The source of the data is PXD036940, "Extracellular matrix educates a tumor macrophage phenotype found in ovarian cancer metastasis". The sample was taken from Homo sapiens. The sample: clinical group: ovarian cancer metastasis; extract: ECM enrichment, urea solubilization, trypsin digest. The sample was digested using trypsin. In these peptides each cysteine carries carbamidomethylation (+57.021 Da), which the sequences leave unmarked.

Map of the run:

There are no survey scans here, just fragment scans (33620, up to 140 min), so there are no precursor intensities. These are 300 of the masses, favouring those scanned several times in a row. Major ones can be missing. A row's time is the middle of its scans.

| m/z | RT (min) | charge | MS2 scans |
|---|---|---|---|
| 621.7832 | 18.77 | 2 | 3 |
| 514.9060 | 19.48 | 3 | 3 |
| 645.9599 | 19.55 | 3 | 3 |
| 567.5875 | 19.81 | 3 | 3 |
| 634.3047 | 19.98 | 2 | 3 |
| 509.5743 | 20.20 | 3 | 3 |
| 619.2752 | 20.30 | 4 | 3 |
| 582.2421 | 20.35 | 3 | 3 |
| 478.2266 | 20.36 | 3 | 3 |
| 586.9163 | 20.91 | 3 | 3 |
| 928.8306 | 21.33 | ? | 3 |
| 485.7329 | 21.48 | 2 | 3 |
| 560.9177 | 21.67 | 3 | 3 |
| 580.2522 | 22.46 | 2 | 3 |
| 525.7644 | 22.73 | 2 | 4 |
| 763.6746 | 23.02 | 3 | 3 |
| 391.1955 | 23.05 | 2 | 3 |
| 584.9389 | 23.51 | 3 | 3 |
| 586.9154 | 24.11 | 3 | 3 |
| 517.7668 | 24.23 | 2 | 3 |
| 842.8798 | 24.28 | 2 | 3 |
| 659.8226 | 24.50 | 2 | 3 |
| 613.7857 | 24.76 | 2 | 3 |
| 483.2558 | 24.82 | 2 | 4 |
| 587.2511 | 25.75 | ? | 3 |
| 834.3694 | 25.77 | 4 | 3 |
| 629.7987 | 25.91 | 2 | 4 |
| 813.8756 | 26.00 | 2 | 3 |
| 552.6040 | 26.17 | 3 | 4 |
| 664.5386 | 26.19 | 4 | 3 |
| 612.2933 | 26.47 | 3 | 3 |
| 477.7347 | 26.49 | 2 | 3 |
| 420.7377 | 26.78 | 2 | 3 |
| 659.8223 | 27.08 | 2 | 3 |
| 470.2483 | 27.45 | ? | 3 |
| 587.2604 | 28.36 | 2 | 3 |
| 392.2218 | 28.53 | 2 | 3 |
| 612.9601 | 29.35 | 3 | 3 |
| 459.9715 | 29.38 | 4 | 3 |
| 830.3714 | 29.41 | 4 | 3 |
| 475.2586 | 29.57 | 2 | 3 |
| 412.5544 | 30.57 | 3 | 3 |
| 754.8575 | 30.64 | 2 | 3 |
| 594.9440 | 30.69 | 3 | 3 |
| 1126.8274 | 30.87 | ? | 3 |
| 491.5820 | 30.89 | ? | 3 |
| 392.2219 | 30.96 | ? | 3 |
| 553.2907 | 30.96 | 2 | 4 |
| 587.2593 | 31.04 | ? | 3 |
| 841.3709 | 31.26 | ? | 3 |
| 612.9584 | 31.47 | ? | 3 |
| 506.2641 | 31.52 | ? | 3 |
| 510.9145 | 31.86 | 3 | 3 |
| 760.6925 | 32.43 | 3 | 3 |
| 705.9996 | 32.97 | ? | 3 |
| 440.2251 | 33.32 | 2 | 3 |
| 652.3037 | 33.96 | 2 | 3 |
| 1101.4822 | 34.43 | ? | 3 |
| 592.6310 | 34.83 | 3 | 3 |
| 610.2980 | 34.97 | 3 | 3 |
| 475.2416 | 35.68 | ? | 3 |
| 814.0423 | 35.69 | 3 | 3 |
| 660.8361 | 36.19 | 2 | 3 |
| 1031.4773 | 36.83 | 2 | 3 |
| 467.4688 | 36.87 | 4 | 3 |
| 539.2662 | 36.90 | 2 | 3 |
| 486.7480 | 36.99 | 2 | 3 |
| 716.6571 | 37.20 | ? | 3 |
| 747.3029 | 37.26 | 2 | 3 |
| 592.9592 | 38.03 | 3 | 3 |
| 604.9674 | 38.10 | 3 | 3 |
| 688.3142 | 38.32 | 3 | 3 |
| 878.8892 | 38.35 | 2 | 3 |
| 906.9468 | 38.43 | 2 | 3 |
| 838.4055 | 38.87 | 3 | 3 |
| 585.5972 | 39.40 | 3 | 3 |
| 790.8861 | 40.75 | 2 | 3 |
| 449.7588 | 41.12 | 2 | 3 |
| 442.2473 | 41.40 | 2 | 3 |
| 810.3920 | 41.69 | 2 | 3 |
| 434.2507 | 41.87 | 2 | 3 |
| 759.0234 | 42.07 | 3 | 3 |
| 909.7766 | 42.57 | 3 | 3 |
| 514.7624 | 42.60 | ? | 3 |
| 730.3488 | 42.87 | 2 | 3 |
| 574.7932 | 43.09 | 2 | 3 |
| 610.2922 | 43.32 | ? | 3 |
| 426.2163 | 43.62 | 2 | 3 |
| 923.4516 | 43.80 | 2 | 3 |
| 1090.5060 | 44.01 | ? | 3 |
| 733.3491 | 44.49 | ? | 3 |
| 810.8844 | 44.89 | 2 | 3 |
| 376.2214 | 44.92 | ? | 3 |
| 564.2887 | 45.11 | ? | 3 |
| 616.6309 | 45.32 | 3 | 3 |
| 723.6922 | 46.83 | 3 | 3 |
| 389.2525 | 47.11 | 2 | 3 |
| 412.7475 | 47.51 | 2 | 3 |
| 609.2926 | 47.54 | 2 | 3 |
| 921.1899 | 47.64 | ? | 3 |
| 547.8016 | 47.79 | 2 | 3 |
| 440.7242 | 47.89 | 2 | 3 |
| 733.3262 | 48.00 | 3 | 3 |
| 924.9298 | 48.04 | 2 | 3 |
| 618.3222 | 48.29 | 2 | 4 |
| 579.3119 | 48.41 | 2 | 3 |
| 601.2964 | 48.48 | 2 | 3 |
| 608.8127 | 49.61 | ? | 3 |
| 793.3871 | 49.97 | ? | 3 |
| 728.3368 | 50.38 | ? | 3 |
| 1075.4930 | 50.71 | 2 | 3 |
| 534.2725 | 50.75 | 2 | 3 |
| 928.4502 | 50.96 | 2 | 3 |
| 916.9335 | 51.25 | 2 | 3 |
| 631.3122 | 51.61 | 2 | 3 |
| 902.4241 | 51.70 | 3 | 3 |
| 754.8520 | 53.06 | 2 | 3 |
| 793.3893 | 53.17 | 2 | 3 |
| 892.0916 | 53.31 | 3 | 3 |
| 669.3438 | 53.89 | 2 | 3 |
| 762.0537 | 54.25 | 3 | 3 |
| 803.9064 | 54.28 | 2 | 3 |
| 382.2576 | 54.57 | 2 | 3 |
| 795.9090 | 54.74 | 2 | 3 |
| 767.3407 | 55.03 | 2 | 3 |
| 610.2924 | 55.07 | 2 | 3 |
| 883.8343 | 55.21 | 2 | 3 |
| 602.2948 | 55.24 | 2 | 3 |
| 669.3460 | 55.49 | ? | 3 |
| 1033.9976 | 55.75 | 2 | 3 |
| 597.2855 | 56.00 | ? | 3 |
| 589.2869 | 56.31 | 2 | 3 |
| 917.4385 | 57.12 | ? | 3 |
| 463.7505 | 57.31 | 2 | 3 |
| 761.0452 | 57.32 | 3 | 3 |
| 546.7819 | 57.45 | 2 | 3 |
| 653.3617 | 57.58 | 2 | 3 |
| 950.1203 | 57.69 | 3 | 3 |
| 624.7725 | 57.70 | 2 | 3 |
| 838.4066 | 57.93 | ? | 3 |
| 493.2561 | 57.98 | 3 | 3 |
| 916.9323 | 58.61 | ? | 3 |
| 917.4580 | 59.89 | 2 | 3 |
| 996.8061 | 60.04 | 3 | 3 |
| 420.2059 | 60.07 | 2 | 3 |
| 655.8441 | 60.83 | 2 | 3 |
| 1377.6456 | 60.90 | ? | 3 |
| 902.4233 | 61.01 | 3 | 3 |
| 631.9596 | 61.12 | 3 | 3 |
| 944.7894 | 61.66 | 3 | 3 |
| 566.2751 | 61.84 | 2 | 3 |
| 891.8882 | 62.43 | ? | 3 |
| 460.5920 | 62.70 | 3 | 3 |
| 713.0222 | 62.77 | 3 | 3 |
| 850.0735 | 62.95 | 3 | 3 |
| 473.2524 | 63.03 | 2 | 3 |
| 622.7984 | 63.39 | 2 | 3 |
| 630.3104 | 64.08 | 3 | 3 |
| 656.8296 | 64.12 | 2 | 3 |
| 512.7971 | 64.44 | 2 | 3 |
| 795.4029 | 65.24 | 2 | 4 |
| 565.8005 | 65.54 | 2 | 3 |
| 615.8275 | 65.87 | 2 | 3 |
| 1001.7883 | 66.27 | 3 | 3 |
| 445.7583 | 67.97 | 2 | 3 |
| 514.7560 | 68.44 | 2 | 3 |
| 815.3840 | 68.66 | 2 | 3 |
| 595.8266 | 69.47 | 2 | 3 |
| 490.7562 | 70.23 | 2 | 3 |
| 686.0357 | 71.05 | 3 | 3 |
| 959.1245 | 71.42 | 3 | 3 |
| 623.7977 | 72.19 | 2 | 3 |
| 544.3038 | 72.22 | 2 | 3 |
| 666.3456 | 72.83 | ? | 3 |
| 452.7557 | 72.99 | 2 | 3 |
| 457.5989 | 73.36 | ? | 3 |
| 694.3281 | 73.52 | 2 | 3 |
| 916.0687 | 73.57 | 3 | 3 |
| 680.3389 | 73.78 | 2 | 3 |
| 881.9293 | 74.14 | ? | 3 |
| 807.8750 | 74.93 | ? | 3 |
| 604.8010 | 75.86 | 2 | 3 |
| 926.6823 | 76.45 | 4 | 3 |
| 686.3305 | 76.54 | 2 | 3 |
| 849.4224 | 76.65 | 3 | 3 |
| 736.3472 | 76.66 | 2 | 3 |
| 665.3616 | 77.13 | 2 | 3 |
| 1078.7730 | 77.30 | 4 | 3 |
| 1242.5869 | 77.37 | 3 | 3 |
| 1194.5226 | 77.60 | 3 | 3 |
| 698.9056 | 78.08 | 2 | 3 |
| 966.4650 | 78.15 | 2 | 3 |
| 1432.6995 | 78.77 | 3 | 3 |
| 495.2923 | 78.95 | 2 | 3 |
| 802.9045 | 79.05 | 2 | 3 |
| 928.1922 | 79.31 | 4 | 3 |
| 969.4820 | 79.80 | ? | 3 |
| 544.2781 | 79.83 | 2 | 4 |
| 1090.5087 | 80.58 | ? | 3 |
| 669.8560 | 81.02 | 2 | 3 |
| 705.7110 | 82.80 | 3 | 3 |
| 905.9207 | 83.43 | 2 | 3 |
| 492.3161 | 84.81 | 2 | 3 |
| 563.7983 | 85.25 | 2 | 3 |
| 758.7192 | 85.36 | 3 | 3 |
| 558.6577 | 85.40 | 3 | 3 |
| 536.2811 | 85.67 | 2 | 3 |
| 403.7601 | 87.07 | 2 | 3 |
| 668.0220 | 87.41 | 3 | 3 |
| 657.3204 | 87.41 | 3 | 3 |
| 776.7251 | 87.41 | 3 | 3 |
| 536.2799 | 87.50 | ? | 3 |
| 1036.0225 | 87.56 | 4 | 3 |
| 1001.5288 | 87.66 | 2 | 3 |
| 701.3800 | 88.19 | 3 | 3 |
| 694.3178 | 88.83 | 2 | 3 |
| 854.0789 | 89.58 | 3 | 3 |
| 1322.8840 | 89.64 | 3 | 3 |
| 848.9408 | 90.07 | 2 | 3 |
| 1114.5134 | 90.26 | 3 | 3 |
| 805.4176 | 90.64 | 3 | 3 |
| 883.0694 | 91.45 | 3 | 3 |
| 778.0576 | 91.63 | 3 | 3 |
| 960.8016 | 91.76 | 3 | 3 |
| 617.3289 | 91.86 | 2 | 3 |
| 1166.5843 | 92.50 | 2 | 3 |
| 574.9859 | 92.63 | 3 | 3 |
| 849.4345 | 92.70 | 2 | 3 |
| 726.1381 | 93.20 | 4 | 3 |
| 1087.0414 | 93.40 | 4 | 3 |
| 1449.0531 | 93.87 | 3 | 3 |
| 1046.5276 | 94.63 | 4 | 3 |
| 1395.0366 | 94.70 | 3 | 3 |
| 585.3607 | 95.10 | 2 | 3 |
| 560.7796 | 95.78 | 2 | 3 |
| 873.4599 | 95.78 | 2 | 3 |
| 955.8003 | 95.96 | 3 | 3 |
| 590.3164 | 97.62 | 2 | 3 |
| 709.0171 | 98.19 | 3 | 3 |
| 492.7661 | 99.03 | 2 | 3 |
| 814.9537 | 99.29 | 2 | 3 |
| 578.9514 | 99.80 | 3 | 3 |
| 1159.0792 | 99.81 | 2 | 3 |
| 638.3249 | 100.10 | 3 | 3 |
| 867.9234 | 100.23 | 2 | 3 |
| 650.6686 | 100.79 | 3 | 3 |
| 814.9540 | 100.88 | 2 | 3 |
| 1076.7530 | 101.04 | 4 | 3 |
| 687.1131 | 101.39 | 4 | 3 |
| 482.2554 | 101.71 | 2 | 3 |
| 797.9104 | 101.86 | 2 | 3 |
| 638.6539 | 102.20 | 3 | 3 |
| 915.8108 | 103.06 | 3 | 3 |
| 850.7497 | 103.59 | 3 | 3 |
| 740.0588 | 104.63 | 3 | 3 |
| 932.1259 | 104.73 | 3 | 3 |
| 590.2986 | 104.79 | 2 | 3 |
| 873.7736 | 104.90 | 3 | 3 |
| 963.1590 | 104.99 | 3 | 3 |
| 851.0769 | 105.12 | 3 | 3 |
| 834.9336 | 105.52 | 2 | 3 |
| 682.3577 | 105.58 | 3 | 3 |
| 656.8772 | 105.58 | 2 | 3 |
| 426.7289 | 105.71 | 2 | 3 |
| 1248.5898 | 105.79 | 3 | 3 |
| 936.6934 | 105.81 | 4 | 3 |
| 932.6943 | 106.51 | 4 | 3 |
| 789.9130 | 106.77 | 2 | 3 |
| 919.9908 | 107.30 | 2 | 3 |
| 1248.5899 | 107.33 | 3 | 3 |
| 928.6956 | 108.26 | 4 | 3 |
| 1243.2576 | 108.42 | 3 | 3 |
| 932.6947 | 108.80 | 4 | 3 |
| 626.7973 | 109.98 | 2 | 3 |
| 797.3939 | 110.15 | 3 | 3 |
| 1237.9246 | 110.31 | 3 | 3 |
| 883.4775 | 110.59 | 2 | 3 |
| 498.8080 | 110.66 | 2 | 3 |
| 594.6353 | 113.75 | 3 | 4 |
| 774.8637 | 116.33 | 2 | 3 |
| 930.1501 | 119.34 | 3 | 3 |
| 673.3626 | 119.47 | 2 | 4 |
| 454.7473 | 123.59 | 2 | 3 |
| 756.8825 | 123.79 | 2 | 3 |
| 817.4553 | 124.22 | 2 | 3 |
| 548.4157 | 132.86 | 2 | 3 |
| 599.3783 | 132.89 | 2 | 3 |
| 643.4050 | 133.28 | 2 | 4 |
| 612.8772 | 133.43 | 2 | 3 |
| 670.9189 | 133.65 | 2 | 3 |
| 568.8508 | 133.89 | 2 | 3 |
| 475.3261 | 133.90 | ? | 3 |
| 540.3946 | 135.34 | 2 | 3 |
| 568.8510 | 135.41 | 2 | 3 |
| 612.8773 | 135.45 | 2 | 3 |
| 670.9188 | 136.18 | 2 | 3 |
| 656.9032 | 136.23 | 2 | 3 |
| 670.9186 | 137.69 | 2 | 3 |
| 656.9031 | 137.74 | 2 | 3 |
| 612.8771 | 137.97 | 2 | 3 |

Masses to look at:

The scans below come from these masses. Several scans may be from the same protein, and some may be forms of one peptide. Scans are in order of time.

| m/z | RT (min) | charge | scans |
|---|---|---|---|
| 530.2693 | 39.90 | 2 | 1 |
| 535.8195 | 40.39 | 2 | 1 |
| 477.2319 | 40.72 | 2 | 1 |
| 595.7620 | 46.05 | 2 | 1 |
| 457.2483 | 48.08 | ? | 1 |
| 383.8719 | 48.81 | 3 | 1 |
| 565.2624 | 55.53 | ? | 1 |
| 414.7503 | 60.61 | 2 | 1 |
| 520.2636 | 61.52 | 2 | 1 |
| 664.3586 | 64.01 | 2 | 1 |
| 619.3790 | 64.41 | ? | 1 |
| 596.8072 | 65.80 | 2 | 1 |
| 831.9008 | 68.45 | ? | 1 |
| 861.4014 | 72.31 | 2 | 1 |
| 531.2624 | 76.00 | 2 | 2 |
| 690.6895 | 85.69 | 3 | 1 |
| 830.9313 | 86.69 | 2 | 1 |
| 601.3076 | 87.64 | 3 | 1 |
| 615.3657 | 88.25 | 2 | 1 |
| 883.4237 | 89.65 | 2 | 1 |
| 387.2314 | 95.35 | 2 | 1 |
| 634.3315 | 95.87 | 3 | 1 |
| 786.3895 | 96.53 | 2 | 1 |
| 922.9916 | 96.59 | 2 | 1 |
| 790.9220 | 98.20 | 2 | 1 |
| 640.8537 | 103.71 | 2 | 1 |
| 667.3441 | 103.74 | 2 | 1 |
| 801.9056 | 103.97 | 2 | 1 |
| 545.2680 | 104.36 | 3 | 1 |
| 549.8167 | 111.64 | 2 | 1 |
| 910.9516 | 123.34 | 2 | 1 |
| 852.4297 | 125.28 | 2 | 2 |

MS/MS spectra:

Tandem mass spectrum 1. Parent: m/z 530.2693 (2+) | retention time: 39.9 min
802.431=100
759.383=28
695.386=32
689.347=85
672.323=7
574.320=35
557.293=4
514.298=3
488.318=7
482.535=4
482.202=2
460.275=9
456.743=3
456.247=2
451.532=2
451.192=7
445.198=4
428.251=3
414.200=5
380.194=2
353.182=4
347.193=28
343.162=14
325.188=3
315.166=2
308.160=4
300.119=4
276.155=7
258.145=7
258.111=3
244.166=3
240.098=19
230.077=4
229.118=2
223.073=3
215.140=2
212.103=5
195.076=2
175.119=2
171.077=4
Top hit: EQLDNIAEK - secure, 99%
Protein: Collagen alpha-3(VI) chain (COL6A3, P12111)
Peaks accounted for:
276.155,y2
347.193,y3
460.275,y4
574.320,y5
689.347,y6
802.431,y7
258.111,b2
258.145,y2-H2O
557.293,y5-NH3
672.323,y6-NH3
456.743,y8-H2O(2+)
240.098,b2-H2O
353.182,b3-H2O
229.118,internal LD
230.077,internal DN
343.162,internal LDN
414.200,internal DNIA
456.247,internal LDNI

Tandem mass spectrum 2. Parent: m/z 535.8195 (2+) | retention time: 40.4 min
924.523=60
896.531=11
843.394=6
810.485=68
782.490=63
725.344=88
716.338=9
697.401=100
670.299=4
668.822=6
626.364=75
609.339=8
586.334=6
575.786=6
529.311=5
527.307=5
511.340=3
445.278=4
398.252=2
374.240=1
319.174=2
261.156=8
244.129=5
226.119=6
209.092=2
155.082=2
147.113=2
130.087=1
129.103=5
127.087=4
Top hit: RQIIDAINK - secure, 99%
Protein: Collagen alpha-3(VI) chain (COL6A3, P12111)
Peaks accounted for:
147.113,y1
261.156,y2
374.240,y3
445.278,y4
398.252,b3
511.340,b4
626.364,b5
697.401,b6
810.485,b7
924.523,b8
129.103,y1-H2O
130.087,y1-NH3
244.129,y2-NH3
896.531,y8-H2O
609.339,b5-NH3
782.490,a7
527.307,p-NH3(2+)

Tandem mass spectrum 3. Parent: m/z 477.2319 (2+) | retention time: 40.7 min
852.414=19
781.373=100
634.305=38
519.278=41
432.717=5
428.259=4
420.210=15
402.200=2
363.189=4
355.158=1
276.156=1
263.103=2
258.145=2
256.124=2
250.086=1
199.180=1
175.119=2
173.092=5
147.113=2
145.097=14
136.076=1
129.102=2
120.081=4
Top hit: TAFDVGSEK - secure, 99%
Protein: Collagen alpha-1(XIV) chain (COL14A1, Q05707)
Peaks accounted for:
147.113,y1
276.156,y2
363.189,y3
420.210,y4
519.278,y5
634.305,y6
781.373,y7
852.414,y8
173.092,b2
129.102,y1-H2O
258.145,y2-H2O
402.200,y4-H2O
145.097,a2
263.103,internal FD
120.081,imm F

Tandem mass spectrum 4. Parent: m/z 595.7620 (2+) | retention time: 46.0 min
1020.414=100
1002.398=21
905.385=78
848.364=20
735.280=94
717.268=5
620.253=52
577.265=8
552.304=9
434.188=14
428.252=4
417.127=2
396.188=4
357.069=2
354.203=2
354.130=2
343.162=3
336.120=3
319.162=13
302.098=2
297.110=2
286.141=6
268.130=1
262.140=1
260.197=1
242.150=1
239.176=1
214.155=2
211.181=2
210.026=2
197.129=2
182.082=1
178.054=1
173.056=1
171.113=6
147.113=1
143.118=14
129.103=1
Top hit: GLDGLDGEDGDK - secure, 99%
Protein: Collagen alpha-3(VI) chain (COL6A3, P12111)
Peaks accounted for:
147.113,y1
262.140,y2
319.162,y3
434.188,y4
620.253,y6
735.280,y7
848.364,y8
905.385,y9
1020.414,y10
171.113,b2
286.141,b3
343.162,b4
129.103,y1-H2O
717.268,y7-H2O
1002.398,y10-H2O
268.130,b3-H2O
143.118,a2
173.056,internal DG
302.098,internal DGE
417.127,internal DGED

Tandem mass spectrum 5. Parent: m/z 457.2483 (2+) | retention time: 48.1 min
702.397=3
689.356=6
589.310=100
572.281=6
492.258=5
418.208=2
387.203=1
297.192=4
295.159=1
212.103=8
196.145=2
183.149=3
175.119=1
Top hit: GGPLPGPYR - probable, 90%
Protein: Carbonic anhydrase 3 (CA3, P07451)
Peaks accounted for:
175.119,y1
492.258,y4
589.310,y5
295.159,y5(2+)
702.397,y6
212.103,b3
418.208,y3-NH3
572.281,y5-NH3

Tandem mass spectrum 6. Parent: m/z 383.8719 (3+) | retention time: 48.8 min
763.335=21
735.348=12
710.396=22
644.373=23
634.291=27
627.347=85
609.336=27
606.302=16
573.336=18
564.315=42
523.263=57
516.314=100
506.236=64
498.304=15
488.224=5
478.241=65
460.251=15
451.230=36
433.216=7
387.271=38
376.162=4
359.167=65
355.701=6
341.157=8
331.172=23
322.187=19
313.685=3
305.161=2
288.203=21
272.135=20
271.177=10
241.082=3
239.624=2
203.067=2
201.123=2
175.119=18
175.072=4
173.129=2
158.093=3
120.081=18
Top hit: RDSFQEVLR - secure, 99%
Protein: Collagen alpha-3(VI) chain (COL6A3, P12111)
Peaks accounted for:
175.119,y1
288.203,y2
387.271,y3
516.314,y4
644.373,y5
272.135,b2
359.167,b3
506.236,b4
634.291,b5
763.335,b6
158.093,y1-NH3
271.177,y2-NH3
498.304,y4-H2O
627.347,y5-NH3
313.685,y5-H2O(2+)
341.157,b3-H2O
488.224,b4-H2O
331.172,a3
478.241,a4
606.302,a5
175.072,internal DS-CO
203.067,internal DS
120.081,imm F

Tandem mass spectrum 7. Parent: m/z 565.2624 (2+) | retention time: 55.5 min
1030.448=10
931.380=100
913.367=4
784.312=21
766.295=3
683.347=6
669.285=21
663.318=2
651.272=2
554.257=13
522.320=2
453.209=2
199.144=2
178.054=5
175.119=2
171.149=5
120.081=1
Top hit: VVFDDTYDR - secure, 99%
Protein: Carbonic anhydrase 3 (CA3, P07451)
Peaks accounted for:
175.119,y1
453.209,y3
554.257,y4
669.285,y5
784.312,y6
931.380,y7
1030.448,y8
199.144,b2
651.272,y5-H2O
766.295,y6-H2O
913.367,y7-H2O
171.149,a2
120.081,imm F

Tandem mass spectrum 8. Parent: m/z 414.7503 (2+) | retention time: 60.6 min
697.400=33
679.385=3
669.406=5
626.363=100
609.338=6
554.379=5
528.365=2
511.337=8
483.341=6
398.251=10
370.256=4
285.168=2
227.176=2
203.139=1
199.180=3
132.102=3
Relative to scan 2, the neutral mass is about 242.14 Da lighter. Shared peaks include that scan's b3, b4, b5 and b6. Moved by the same mass: that scan's y3 to 132.102 (y1 here), y4 to 203.139 (y2 here).
Top hit: RQIIDAI - secure, 99%
Protein: Collagen alpha-3(VI) chain (COL6A3, P12111)
Peaks accounted for:
132.102,y1
203.139,y2
285.168,b2
398.251,b3
511.337,b4
626.363,b5
697.400,b6
609.338,b5-NH3
679.385,b6-H2O
370.256,a3
483.341,a4
669.406,a6
199.180,internal II-CO
227.176,internal II

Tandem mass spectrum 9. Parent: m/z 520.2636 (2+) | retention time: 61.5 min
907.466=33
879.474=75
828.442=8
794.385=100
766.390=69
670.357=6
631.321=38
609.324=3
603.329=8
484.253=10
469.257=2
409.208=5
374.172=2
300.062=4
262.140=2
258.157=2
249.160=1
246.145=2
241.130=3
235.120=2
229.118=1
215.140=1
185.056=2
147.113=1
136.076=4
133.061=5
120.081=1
Top hit: TRPEFYLN - secure, 99%
Protein: Collagen alpha-3(VI) chain (COL6A3, P12111)
Peaks accounted for:
133.061,y1
246.145,y2
409.208,y3
258.157,b2
484.253,b4
631.321,b5
794.385,b6
907.466,b7
229.118,y2-NH3
241.130,b2-NH3
603.329,a5
766.390,a6
879.474,a7
374.172,internal PEF
120.081,imm F
136.076,imm Y

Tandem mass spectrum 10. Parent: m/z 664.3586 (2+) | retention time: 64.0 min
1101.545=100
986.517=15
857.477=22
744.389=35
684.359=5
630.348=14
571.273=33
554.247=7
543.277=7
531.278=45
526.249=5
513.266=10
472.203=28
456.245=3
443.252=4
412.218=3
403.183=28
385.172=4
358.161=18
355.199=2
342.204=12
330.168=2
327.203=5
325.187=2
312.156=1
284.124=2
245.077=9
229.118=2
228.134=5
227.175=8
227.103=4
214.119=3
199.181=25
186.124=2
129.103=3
Top hit: IIDELNVKPEGT - secure, 99%
Protein: Collagen alpha-3(VI) chain (COL6A3, P12111)
Peaks accounted for:
403.183,y4
531.278,y5
630.348,y6
744.389,y7
857.477,y8
986.517,y9
1101.545,y10
227.175,b2
342.204,b3
385.172,y4-H2O
513.266,y5-H2O
199.181,a2
186.124,internal NV-CO
214.119,internal NV
227.103,internal PE
228.134,internal LN
229.118,internal ID
245.077,internal DE
284.124,internal PEG
327.203,internal LNV
355.199,internal KPE
358.161,internal IDE
412.218,internal KPEG
456.245,internal ELNV
472.203,internal DELN

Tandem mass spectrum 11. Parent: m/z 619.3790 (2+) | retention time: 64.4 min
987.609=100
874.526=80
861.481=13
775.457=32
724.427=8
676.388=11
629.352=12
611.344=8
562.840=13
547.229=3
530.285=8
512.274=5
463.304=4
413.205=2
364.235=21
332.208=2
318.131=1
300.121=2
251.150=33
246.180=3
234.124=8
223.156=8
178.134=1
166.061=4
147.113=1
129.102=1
Top hit: LHIVVSETLVK - secure, 99%
Protein: Collagen alpha-1(XIV) chain (COL14A1, Q05707)
Peaks accounted for:
147.113,y1
246.180,y2
676.388,y6
775.457,y7
874.526,y8
987.609,y9
562.840,y10(2+)
251.150,b2
364.235,b3
463.304,b4
129.102,y1-H2O
861.481,b8-H2O
223.156,a2
300.121,internal SET-H2O
318.131,internal SET

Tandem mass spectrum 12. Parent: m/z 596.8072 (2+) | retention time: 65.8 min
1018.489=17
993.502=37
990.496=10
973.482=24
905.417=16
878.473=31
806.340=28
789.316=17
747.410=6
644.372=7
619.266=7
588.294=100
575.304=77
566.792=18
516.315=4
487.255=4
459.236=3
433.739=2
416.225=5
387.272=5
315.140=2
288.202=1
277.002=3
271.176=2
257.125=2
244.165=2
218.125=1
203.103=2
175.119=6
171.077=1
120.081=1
Relative to scan 6, this peptide measures about 43.01 Da heavier. Recurring here: scan 6's y1, y2, y3, y4 and y5. Shifted by that mass: that scan's b2 to 315.140, b6 to 806.340.
Top hit: (carb)-RDSFQEVLR - probable, 85%
Protein: Collagen alpha-3(VI) chain (COL6A3, P12111)
Peaks accounted for:
175.119,y1
288.202,y2
387.272,y3
516.315,y4
644.372,y5
878.473,y7
993.502,y8
315.140,b2
806.340,b6
905.417,b7
1018.489,b8
271.176,y2-NH3
789.316,b6-NH3
990.496,a8
588.294,p-NH3(2+)
120.081,imm F

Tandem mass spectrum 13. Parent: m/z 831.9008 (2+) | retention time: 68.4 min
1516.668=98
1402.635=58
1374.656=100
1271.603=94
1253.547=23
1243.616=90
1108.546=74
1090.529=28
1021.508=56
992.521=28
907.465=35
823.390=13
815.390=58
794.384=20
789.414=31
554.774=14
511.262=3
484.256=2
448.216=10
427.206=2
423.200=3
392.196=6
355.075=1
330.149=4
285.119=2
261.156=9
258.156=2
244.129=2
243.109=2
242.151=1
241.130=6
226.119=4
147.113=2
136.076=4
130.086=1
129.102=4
Compared with scan 9, this peptide measures about 623.27 Da heavier. Recurring here: that scan's b2, b4, b6 and b7.
Top hit: TRPEFYLNSYMNK - secure, 99%
Protein: Collagen alpha-3(VI) chain (COL6A3, P12111)
Peaks accounted for:
147.113,y1
261.156,y2
392.196,y3
258.156,b2
484.256,b4
794.384,b6
907.465,b7
1021.508,b8
511.262,b8(2+)
1108.546,b9
554.774,b9(2+)
1271.603,b10
1402.635,b11
129.102,y1-H2O
130.086,y1-NH3
244.129,y2-NH3
241.130,b2-NH3
1090.529,b9-H2O
1243.616,a10
1374.656,a11
823.390,p-NH3(2+)
136.076,imm Y

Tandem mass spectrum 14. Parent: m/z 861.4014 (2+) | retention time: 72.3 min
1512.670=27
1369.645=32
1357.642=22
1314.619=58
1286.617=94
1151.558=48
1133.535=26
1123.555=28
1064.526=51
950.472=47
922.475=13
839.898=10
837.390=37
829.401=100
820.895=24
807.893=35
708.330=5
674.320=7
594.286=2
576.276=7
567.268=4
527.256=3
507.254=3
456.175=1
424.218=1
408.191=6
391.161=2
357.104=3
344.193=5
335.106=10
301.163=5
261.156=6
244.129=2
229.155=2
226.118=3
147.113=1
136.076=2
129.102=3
Top hit: (carb)-TRPEFYLNSYM(ox)NK - favoured, 80%
Protein: Collagen alpha-3(VI) chain (COL6A3, P12111), if the peptide is right
Peaks accounted for:
147.113,y1
261.156,y2
408.191,y3
301.163,b2
527.256,b4
674.320,b5
837.390,b6
950.472,b7
1064.526,b8
1151.558,b9
576.276,b9(2+)
1314.619,b10
129.102,y1-H2O
244.129,y2-NH3
344.193,y3-CH4SO
391.161,y3-NH3
507.254,y4-CH4SO
594.286,y5-CH4SO
708.330,y6-CH4SO
1357.642,y11-CH4SO
1133.535,b9-H2O
567.268,b9-H2O(2+)
922.475,a7
1123.555,a9
1286.617,a10
829.401,p-CH4SO(2+)
136.076,imm Y

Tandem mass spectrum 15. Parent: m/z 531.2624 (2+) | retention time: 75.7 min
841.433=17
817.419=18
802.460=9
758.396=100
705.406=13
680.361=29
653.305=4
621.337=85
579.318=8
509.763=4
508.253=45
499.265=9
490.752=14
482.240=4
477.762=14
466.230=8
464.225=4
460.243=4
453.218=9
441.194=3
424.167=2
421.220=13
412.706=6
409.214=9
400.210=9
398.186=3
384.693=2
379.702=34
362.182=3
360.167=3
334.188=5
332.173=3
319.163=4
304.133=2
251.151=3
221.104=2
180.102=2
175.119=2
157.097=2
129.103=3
Top hit: (carb)-LM(ox)HLEFGR - probable, 85%
Protein: Collagen alpha-3(VI) chain (COL6A3, P12111)
Peaks accounted for:
175.119,y1
508.253,y4
621.337,y5
758.396,y6
379.702,y6(2+)
453.218,y7(2+)
157.097,b1
304.133,b2
441.194,b3
362.182,y3-NH3
841.433,y7-CH4SO
421.220,y7-CH4SO(2+)
129.103,a1
499.265,p-CH4SO(2+)
251.151,internal HL
398.186,internal M(ox)HL

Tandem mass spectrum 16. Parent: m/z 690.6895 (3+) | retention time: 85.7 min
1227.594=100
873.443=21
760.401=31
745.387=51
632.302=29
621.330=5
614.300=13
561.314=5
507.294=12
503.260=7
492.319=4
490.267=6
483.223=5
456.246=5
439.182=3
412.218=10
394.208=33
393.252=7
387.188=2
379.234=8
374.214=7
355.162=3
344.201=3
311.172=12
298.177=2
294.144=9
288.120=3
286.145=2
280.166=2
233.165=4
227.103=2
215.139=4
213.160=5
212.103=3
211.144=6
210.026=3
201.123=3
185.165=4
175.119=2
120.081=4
Top hit: VLMLTGEVPEQQLEEAQR - secure, 99%
Protein: Collagen alpha-3(VI) chain (COL6A3, P12111)
Peaks accounted for:
175.119,y1
374.214,y3
503.260,y4
632.302,y5
745.387,y6
873.443,y7
1227.594,y10
614.300,y10(2+)
213.160,b2
344.201,b3
185.165,a2
215.139,internal LT
227.103,internal PE
288.120,internal TGE
355.162,internal PEQ
387.188,internal TGEV
483.223,internal PEQQ

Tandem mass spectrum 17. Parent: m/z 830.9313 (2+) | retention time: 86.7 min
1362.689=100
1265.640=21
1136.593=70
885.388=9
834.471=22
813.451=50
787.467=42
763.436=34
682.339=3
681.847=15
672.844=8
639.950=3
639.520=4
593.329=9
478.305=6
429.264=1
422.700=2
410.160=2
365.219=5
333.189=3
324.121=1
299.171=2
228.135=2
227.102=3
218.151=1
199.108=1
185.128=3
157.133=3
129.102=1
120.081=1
Top hit: ALNPESNTAGLDIFAK - secure, 99%
Protein: Chloride intracellular channel protein 1 (CLIC1, O00299)
Peaks accounted for:
218.151,y2
365.219,y3
478.305,y4
593.329,y5
763.436,y7
834.471,y8
1136.593,y11
1265.640,y12
1362.689,y13
681.847,y13(2+)
185.128,b2
299.171,b3
129.102,y1-H2O
672.844,y13-H2O(2+)
157.133,a2
199.108,internal PE-CO
227.102,internal PE
228.135,internal LN
120.081,imm F

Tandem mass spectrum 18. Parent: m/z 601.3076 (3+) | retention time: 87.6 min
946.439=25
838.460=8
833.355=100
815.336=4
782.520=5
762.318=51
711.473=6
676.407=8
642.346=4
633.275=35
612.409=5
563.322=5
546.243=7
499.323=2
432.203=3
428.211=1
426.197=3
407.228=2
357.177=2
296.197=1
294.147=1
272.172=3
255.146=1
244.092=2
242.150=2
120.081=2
Top hit: LSIVNDLTIAESNCPR - secure, 99%
Protein: Collagen alpha-3(VI) chain (COL6A3, P12111)
Peaks accounted for:
272.172,y2
432.203,y3
546.243,y4
633.275,y5
762.318,y6
833.355,y7
946.439,y8
642.346,b6
255.146,y2-NH3
815.336,y7-H2O
296.197,b3-H2O
838.460,b8-H2O

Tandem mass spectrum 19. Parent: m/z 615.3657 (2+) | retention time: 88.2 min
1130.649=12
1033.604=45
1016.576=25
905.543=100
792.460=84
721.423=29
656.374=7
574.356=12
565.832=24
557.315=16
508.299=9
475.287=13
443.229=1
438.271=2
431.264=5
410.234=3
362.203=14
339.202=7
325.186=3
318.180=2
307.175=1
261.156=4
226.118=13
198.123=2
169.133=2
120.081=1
Top hit: VPQIAFVITGGK - secure, 99%
Protein: Collagen alpha-3(VI) chain (COL6A3, P12111)
Peaks accounted for:
261.156,y3
362.203,y4
475.287,y5
574.356,y6
721.423,y7
792.460,y8
905.543,y9
1033.604,y10
1130.649,y11
565.832,y11(2+)
325.186,b3
438.271,b4
656.374,b6
1016.576,y10-NH3
508.299,y10-H2O(2+)
557.315,y11-NH3(2+)
307.175,b3-H2O
169.133,a2
198.123,internal PQ-CO
226.118,internal PQ
318.180,internal AFV
339.202,internal PQI
431.264,internal IAFV
120.081,imm F

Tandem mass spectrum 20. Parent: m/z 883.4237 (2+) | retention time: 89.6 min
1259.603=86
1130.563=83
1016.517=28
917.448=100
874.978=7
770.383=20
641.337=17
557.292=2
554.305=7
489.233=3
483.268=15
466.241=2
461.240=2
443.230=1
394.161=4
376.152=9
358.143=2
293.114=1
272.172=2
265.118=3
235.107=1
Top hit: EYTIENVFESAPNPR - secure, 99%
Protein: Collagen alpha-3(VI) chain (COL6A3, P12111)
Peaks accounted for:
272.172,y2
483.268,y4
554.305,y5
641.337,y6
770.383,y7
917.448,y8
1016.517,y9
1130.563,y10
1259.603,y11
293.114,b2
394.161,b3
466.241,y4-NH3
376.152,b3-H2O
489.233,b4-H2O
265.118,a2

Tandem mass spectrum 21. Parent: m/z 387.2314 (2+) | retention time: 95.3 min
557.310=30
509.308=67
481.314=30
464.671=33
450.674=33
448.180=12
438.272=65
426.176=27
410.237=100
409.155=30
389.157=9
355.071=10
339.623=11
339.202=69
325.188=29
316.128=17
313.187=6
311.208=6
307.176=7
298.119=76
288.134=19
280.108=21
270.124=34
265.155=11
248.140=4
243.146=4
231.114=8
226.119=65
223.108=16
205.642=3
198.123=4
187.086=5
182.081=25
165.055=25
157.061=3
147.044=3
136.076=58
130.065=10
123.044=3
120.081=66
Relative to scan 19, this peptide measures about 456.27 Da lighter. Recurring here: that scan's b3 and b4. Moved by the same mass: scan 19's y7 to 265.155 (y2 here).
Top hit: VPQIAFV - favoured, 70%
Protein: Collagen alpha-3(VI) chain (COL6A3, P12111), if the peptide is right
Peaks accounted for:
265.155,y2
325.188,b3
438.272,b4
509.308,b5
307.176,b3-H2O
481.314,a5
313.187,internal QIA
339.202,internal PQI
410.237,internal PQIA
557.310,internal PQIAF
120.081,imm F

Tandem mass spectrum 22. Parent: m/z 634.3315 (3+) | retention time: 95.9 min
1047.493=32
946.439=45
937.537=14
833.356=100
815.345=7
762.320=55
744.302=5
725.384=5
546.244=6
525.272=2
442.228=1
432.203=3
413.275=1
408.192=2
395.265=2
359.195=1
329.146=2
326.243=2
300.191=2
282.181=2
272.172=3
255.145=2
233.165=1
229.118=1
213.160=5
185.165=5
Against scan 18, the neutral mass is about 99.07 Da heavier. Shared peaks include that scan's y2, y3, y4, y6, y7 and y8.
Top hit: VLSIVNDLTIAESNCPR - secure, 99%
Protein: Collagen alpha-3(VI) chain (COL6A3, P12111)
Peaks accounted for:
272.172,y2
432.203,y3
546.244,y4
762.320,y6
833.356,y7
946.439,y8
1047.493,y9
213.160,b2
300.191,b3
413.275,b4
255.145,y2-NH3
744.302,y6-H2O
815.345,y7-H2O
282.181,b3-H2O
395.265,b4-H2O
937.537,b9-H2O
185.165,a2
229.118,internal DL
329.146,internal VND
442.228,internal IVND

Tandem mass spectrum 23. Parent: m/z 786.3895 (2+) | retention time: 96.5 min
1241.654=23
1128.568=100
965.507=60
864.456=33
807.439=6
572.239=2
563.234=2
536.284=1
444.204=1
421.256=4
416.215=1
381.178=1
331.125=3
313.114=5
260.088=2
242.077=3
Top hit: DGSALYTGSALDFVR - secure, 99%
Protein: Collagen alpha-3(VI) chain (COL6A3, P12111)
Peaks accounted for:
421.256,y3
536.284,y4
807.439,y7
864.456,y8
965.507,y9
1128.568,y10
1241.654,y11
260.088,b3
331.125,b4
444.204,b5
242.077,b3-H2O
313.114,b4-H2O
416.215,a5

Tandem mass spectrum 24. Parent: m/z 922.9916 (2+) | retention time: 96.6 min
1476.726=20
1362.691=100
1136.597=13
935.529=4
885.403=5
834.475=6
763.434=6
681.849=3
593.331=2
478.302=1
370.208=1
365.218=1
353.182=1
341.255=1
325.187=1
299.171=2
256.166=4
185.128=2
Against scan 17, the neutral mass is about 184.12 Da heavier. Recurring here: that scan's y3, y4, y5, y7, y8, y11, y13 and y13(2+).
Top hit: LAALNPESNTAGLDIFAK - secure, 99%
Protein: Chloride intracellular channel protein 1 (CLIC1, O00299)
Peaks accounted for:
365.218,y3
478.302,y4
593.331,y5
763.434,y7
834.475,y8
935.529,y9
1136.597,y11
1362.691,y13
681.849,y13(2+)
1476.726,y14
185.128,b2
256.166,b3
299.171,internal ALN
325.187,internal LNP
370.208,internal AALN

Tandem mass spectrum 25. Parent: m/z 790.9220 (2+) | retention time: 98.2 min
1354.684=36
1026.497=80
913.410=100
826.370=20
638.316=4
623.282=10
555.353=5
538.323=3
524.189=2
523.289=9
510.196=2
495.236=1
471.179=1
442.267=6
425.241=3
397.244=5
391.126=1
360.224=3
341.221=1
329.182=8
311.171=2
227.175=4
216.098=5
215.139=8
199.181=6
Top hit: LITNLLSGMDYNVK - secure, 99%
Protein: Collagen alpha-1(XIV) chain (COL14A1, Q05707)
Peaks accounted for:
360.224,y3
523.289,y4
638.316,y5
826.370,y7
913.410,y8
1026.497,y9
1354.684,y12
227.175,b2
442.267,b4
555.353,b5
425.241,b4-NH3
538.323,b5-NH3
199.181,a2
215.139,internal IT
216.098,internal TN
311.171,internal ITN-H2O
329.182,internal ITN
341.221,internal NLL
391.126,internal SGMD

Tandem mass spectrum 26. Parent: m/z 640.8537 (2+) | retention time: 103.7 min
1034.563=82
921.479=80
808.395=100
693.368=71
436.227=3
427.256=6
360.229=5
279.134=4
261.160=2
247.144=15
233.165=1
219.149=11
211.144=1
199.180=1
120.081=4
Top hit: VFLLDGSINFR - secure, 99%
Protein: Collagen alpha-3(VI) chain (COL6A3, P12111)
Peaks accounted for:
436.227,y3
693.368,y6
808.395,y7
921.479,y8
1034.563,y9
247.144,b2
360.229,b3
219.149,a2
233.165,internal FL-CO
261.160,internal FL
120.081,imm F

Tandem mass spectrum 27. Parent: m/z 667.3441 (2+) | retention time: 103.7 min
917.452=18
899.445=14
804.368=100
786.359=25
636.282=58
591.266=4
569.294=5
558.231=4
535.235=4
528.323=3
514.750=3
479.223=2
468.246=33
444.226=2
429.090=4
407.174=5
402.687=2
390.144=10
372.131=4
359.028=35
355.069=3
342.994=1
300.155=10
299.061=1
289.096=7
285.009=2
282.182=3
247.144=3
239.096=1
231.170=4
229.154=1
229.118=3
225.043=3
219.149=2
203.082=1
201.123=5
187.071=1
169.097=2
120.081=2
Top hit: FVCQTPAIADIV - secure, 99%
Protein: Collagen alpha-1(XIV) chain (COL14A1, Q05707)
Peaks accounted for:
231.170,y2
247.144,b2
407.174,b3
535.235,b4
636.282,b5
804.368,b7
917.452,b8
786.359,b7-H2O
899.445,b8-H2O
219.149,a2
169.097,internal PA
187.071,internal AD
201.123,internal DI-CO
229.118,internal DI
282.182,internal PAI
289.096,internal CQ
300.155,internal IAD
372.131,internal CQT-H2O
390.144,internal CQT
468.246,internal PAIAD
120.081,imm F

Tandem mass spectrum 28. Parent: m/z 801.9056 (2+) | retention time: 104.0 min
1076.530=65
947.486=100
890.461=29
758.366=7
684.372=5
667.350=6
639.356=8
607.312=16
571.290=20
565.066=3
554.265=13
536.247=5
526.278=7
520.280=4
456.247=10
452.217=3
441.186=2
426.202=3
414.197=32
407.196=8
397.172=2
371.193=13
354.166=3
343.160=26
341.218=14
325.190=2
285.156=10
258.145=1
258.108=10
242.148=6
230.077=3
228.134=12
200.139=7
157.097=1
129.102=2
Top hit: (carb)-LQEIEGPSVSIMEK - probable, 85%
Protein: Collagen alpha-1(XIV) chain (COL14A1, Q05707)
Peaks accounted for:
407.196,y3
520.280,y4
607.312,y5
890.461,y8
947.486,y9
1076.530,y10
157.097,b1
285.156,b2
414.197,b3
258.145,y2-H2O
397.172,b3-NH3
129.102,a1
258.108,internal QE
371.193,internal QEI

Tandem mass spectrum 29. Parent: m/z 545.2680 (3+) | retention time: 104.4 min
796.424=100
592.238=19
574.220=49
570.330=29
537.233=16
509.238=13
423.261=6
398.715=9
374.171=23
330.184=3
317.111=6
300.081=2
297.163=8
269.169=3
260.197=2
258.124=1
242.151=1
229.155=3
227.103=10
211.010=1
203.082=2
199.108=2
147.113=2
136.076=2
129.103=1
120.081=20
Top hit: QFSNDVFPEFYLK - secure, 99%
Protein: Collagen alpha-3(VI) chain (COL6A3, P12111)
Peaks accounted for:
147.113,y1
260.197,y2
423.261,y3
570.330,y4
796.424,y6
398.715,y6(2+)
592.238,b5
129.103,y1-H2O
258.124,b2-H2O
199.108,internal PE-CO
227.103,internal PE
317.111,internal SND
374.171,internal FPE
537.233,internal PEFY
120.081,imm F
136.076,imm Y

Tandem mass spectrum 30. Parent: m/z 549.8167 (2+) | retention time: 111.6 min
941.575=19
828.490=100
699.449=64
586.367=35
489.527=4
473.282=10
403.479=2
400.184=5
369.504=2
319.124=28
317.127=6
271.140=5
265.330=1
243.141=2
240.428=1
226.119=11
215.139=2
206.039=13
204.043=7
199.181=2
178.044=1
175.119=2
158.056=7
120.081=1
Top hit: VNGELIAVQR - secure, 98%
Protein: DNA repair protein RAD50 (RAD50, Q92878)
Peaks accounted for:
175.119,y1
473.282,y4
586.367,y5
699.449,y6
828.490,y7
271.140,b3
400.184,b4

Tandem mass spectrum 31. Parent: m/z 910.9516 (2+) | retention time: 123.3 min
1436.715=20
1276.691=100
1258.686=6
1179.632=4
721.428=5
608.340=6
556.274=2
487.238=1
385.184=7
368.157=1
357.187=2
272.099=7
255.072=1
Top hit: (carb)-NNLCPSGSNIISNLFK - outside chance, 35%
Protein: CD81 antigen (CD81, P60033), if the peptide is right
Peaks accounted for:
608.340,y5
721.428,y6
1179.632,y11
1276.691,y12
1436.715,y13
272.099,b2
385.184,b3
1258.686,y12-H2O
255.072,b2-NH3
368.157,b3-NH3
357.187,a3
556.274,internal PSGSNI

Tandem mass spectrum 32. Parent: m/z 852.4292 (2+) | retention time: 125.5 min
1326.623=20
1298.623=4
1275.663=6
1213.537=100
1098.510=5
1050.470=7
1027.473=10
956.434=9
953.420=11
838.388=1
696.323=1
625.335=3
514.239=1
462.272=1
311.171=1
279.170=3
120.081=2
Top hit: YPPPAVESDAADIVFL - probable, 90%
Protein: Collagen alpha-3(VI) chain (COL6A3, P12111)
Peaks accounted for:
279.170,y2
625.335,b6
956.434,b9
1027.473,b10
1098.510,b11
1213.537,b12
1326.623,b13
1298.623,a13
462.272,internal PPPAV
120.081,imm F

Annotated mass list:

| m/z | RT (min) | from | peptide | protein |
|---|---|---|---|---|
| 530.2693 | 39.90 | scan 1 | EQLDNIAEK | COL6A3 |
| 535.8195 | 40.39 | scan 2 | RQIIDAINK | COL6A3 |
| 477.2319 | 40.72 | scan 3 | TAFDVGSEK | COL14A1 |
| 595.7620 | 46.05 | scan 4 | GLDGLDGEDGDK | COL6A3 |
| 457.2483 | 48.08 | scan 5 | GGPLPGPYR | CA3 |
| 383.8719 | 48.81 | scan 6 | RDSFQEVLR | COL6A3 |
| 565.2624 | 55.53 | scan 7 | VVFDDTYDR | CA3 |
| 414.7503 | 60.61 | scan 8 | RQIIDAI | COL6A3 |
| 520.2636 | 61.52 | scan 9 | TRPEFYLN | COL6A3 |
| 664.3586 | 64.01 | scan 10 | IIDELNVKPEGT | COL6A3 |
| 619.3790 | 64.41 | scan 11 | LHIVVSETLVK | COL14A1 |
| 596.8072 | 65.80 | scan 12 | (carb)-RDSFQEVLR | COL6A3 |
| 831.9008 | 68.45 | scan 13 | TRPEFYLNSYMNK | COL6A3 |
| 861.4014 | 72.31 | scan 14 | (carb)-TRPEFYLNSYM(ox)NK (uncertain) | COL6A3, if the peptide is right |
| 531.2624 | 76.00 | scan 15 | (carb)-LM(ox)HLEFGR | COL6A3 |
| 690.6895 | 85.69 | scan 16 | VLMLTGEVPEQQLEEAQR | COL6A3 |
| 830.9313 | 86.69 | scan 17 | ALNPESNTAGLDIFAK | CLIC1 |
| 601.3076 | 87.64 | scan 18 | LSIVNDLTIAESNCPR | COL6A3 |
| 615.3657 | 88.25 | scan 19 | VPQIAFVITGGK | COL6A3 |
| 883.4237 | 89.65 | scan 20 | EYTIENVFESAPNPR | COL6A3 |
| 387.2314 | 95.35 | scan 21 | VPQIAFV (uncertain) | COL6A3, if the peptide is right |
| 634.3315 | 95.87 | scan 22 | VLSIVNDLTIAESNCPR | COL6A3 |
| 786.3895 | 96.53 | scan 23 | DGSALYTGSALDFVR | COL6A3 |
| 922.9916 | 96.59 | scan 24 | LAALNPESNTAGLDIFAK | CLIC1 |
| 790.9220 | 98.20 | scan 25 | LITNLLSGMDYNVK | COL14A1 |
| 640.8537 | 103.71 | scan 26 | VFLLDGSINFR | COL6A3 |
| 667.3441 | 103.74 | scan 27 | FVCQTPAIADIV | COL14A1 |
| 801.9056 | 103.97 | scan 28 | (carb)-LQEIEGPSVSIMEK | COL14A1 |
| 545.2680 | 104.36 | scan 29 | QFSNDVFPEFYLK | COL6A3 |
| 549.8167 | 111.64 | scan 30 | VNGELIAVQR | RAD50 |
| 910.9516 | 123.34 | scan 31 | (carb)-NNLCPSGSNIISNLFK (only a guess) | CD81, if the peptide is right |
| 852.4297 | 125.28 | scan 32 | YPPPAVESDAADIVFL | COL6A3 |

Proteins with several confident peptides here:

- Scans 1, 2, 4, 6, 8, 9, 10, 12, 13, 15, 16, 18, 19, 20, 22, 23, 26, 29 and 32: 18 peptides of Collagen alpha-3(VI) chain (COL6A3, P12111). These scans cover residues 519-533, 862-873, 1076-1088, 1425-1440, 1479-1491, 1641-1660, 1700-1708, 1743-1754, 1991-1998, 2019-2027, 2110-2121, 2425-2441, 2720-2734 and 2740-2757 of its 3177 residues. Scans 14 and 21 may belong here too.
- Scans 3, 11, 25, 27 and 28: 5 peptides of Collagen alpha-1(XIV) chain (COL14A1, Q05707). These scans cover residues 149-160, 186-194, 885-898, 991-1004 and 1360-1370 of its 1796 residues.
- Scans 5 and 7: 2 peptides of Carbonic anhydrase 3 (CA3, P07451). These scans cover residues 68-76 and 81-89 of its 260 residues.
- Scans 17 and 24: 2 peptides of Chloride intracellular channel protein 1 (CLIC1, O00299). These scans cover residues 96-113 of its 241 residues.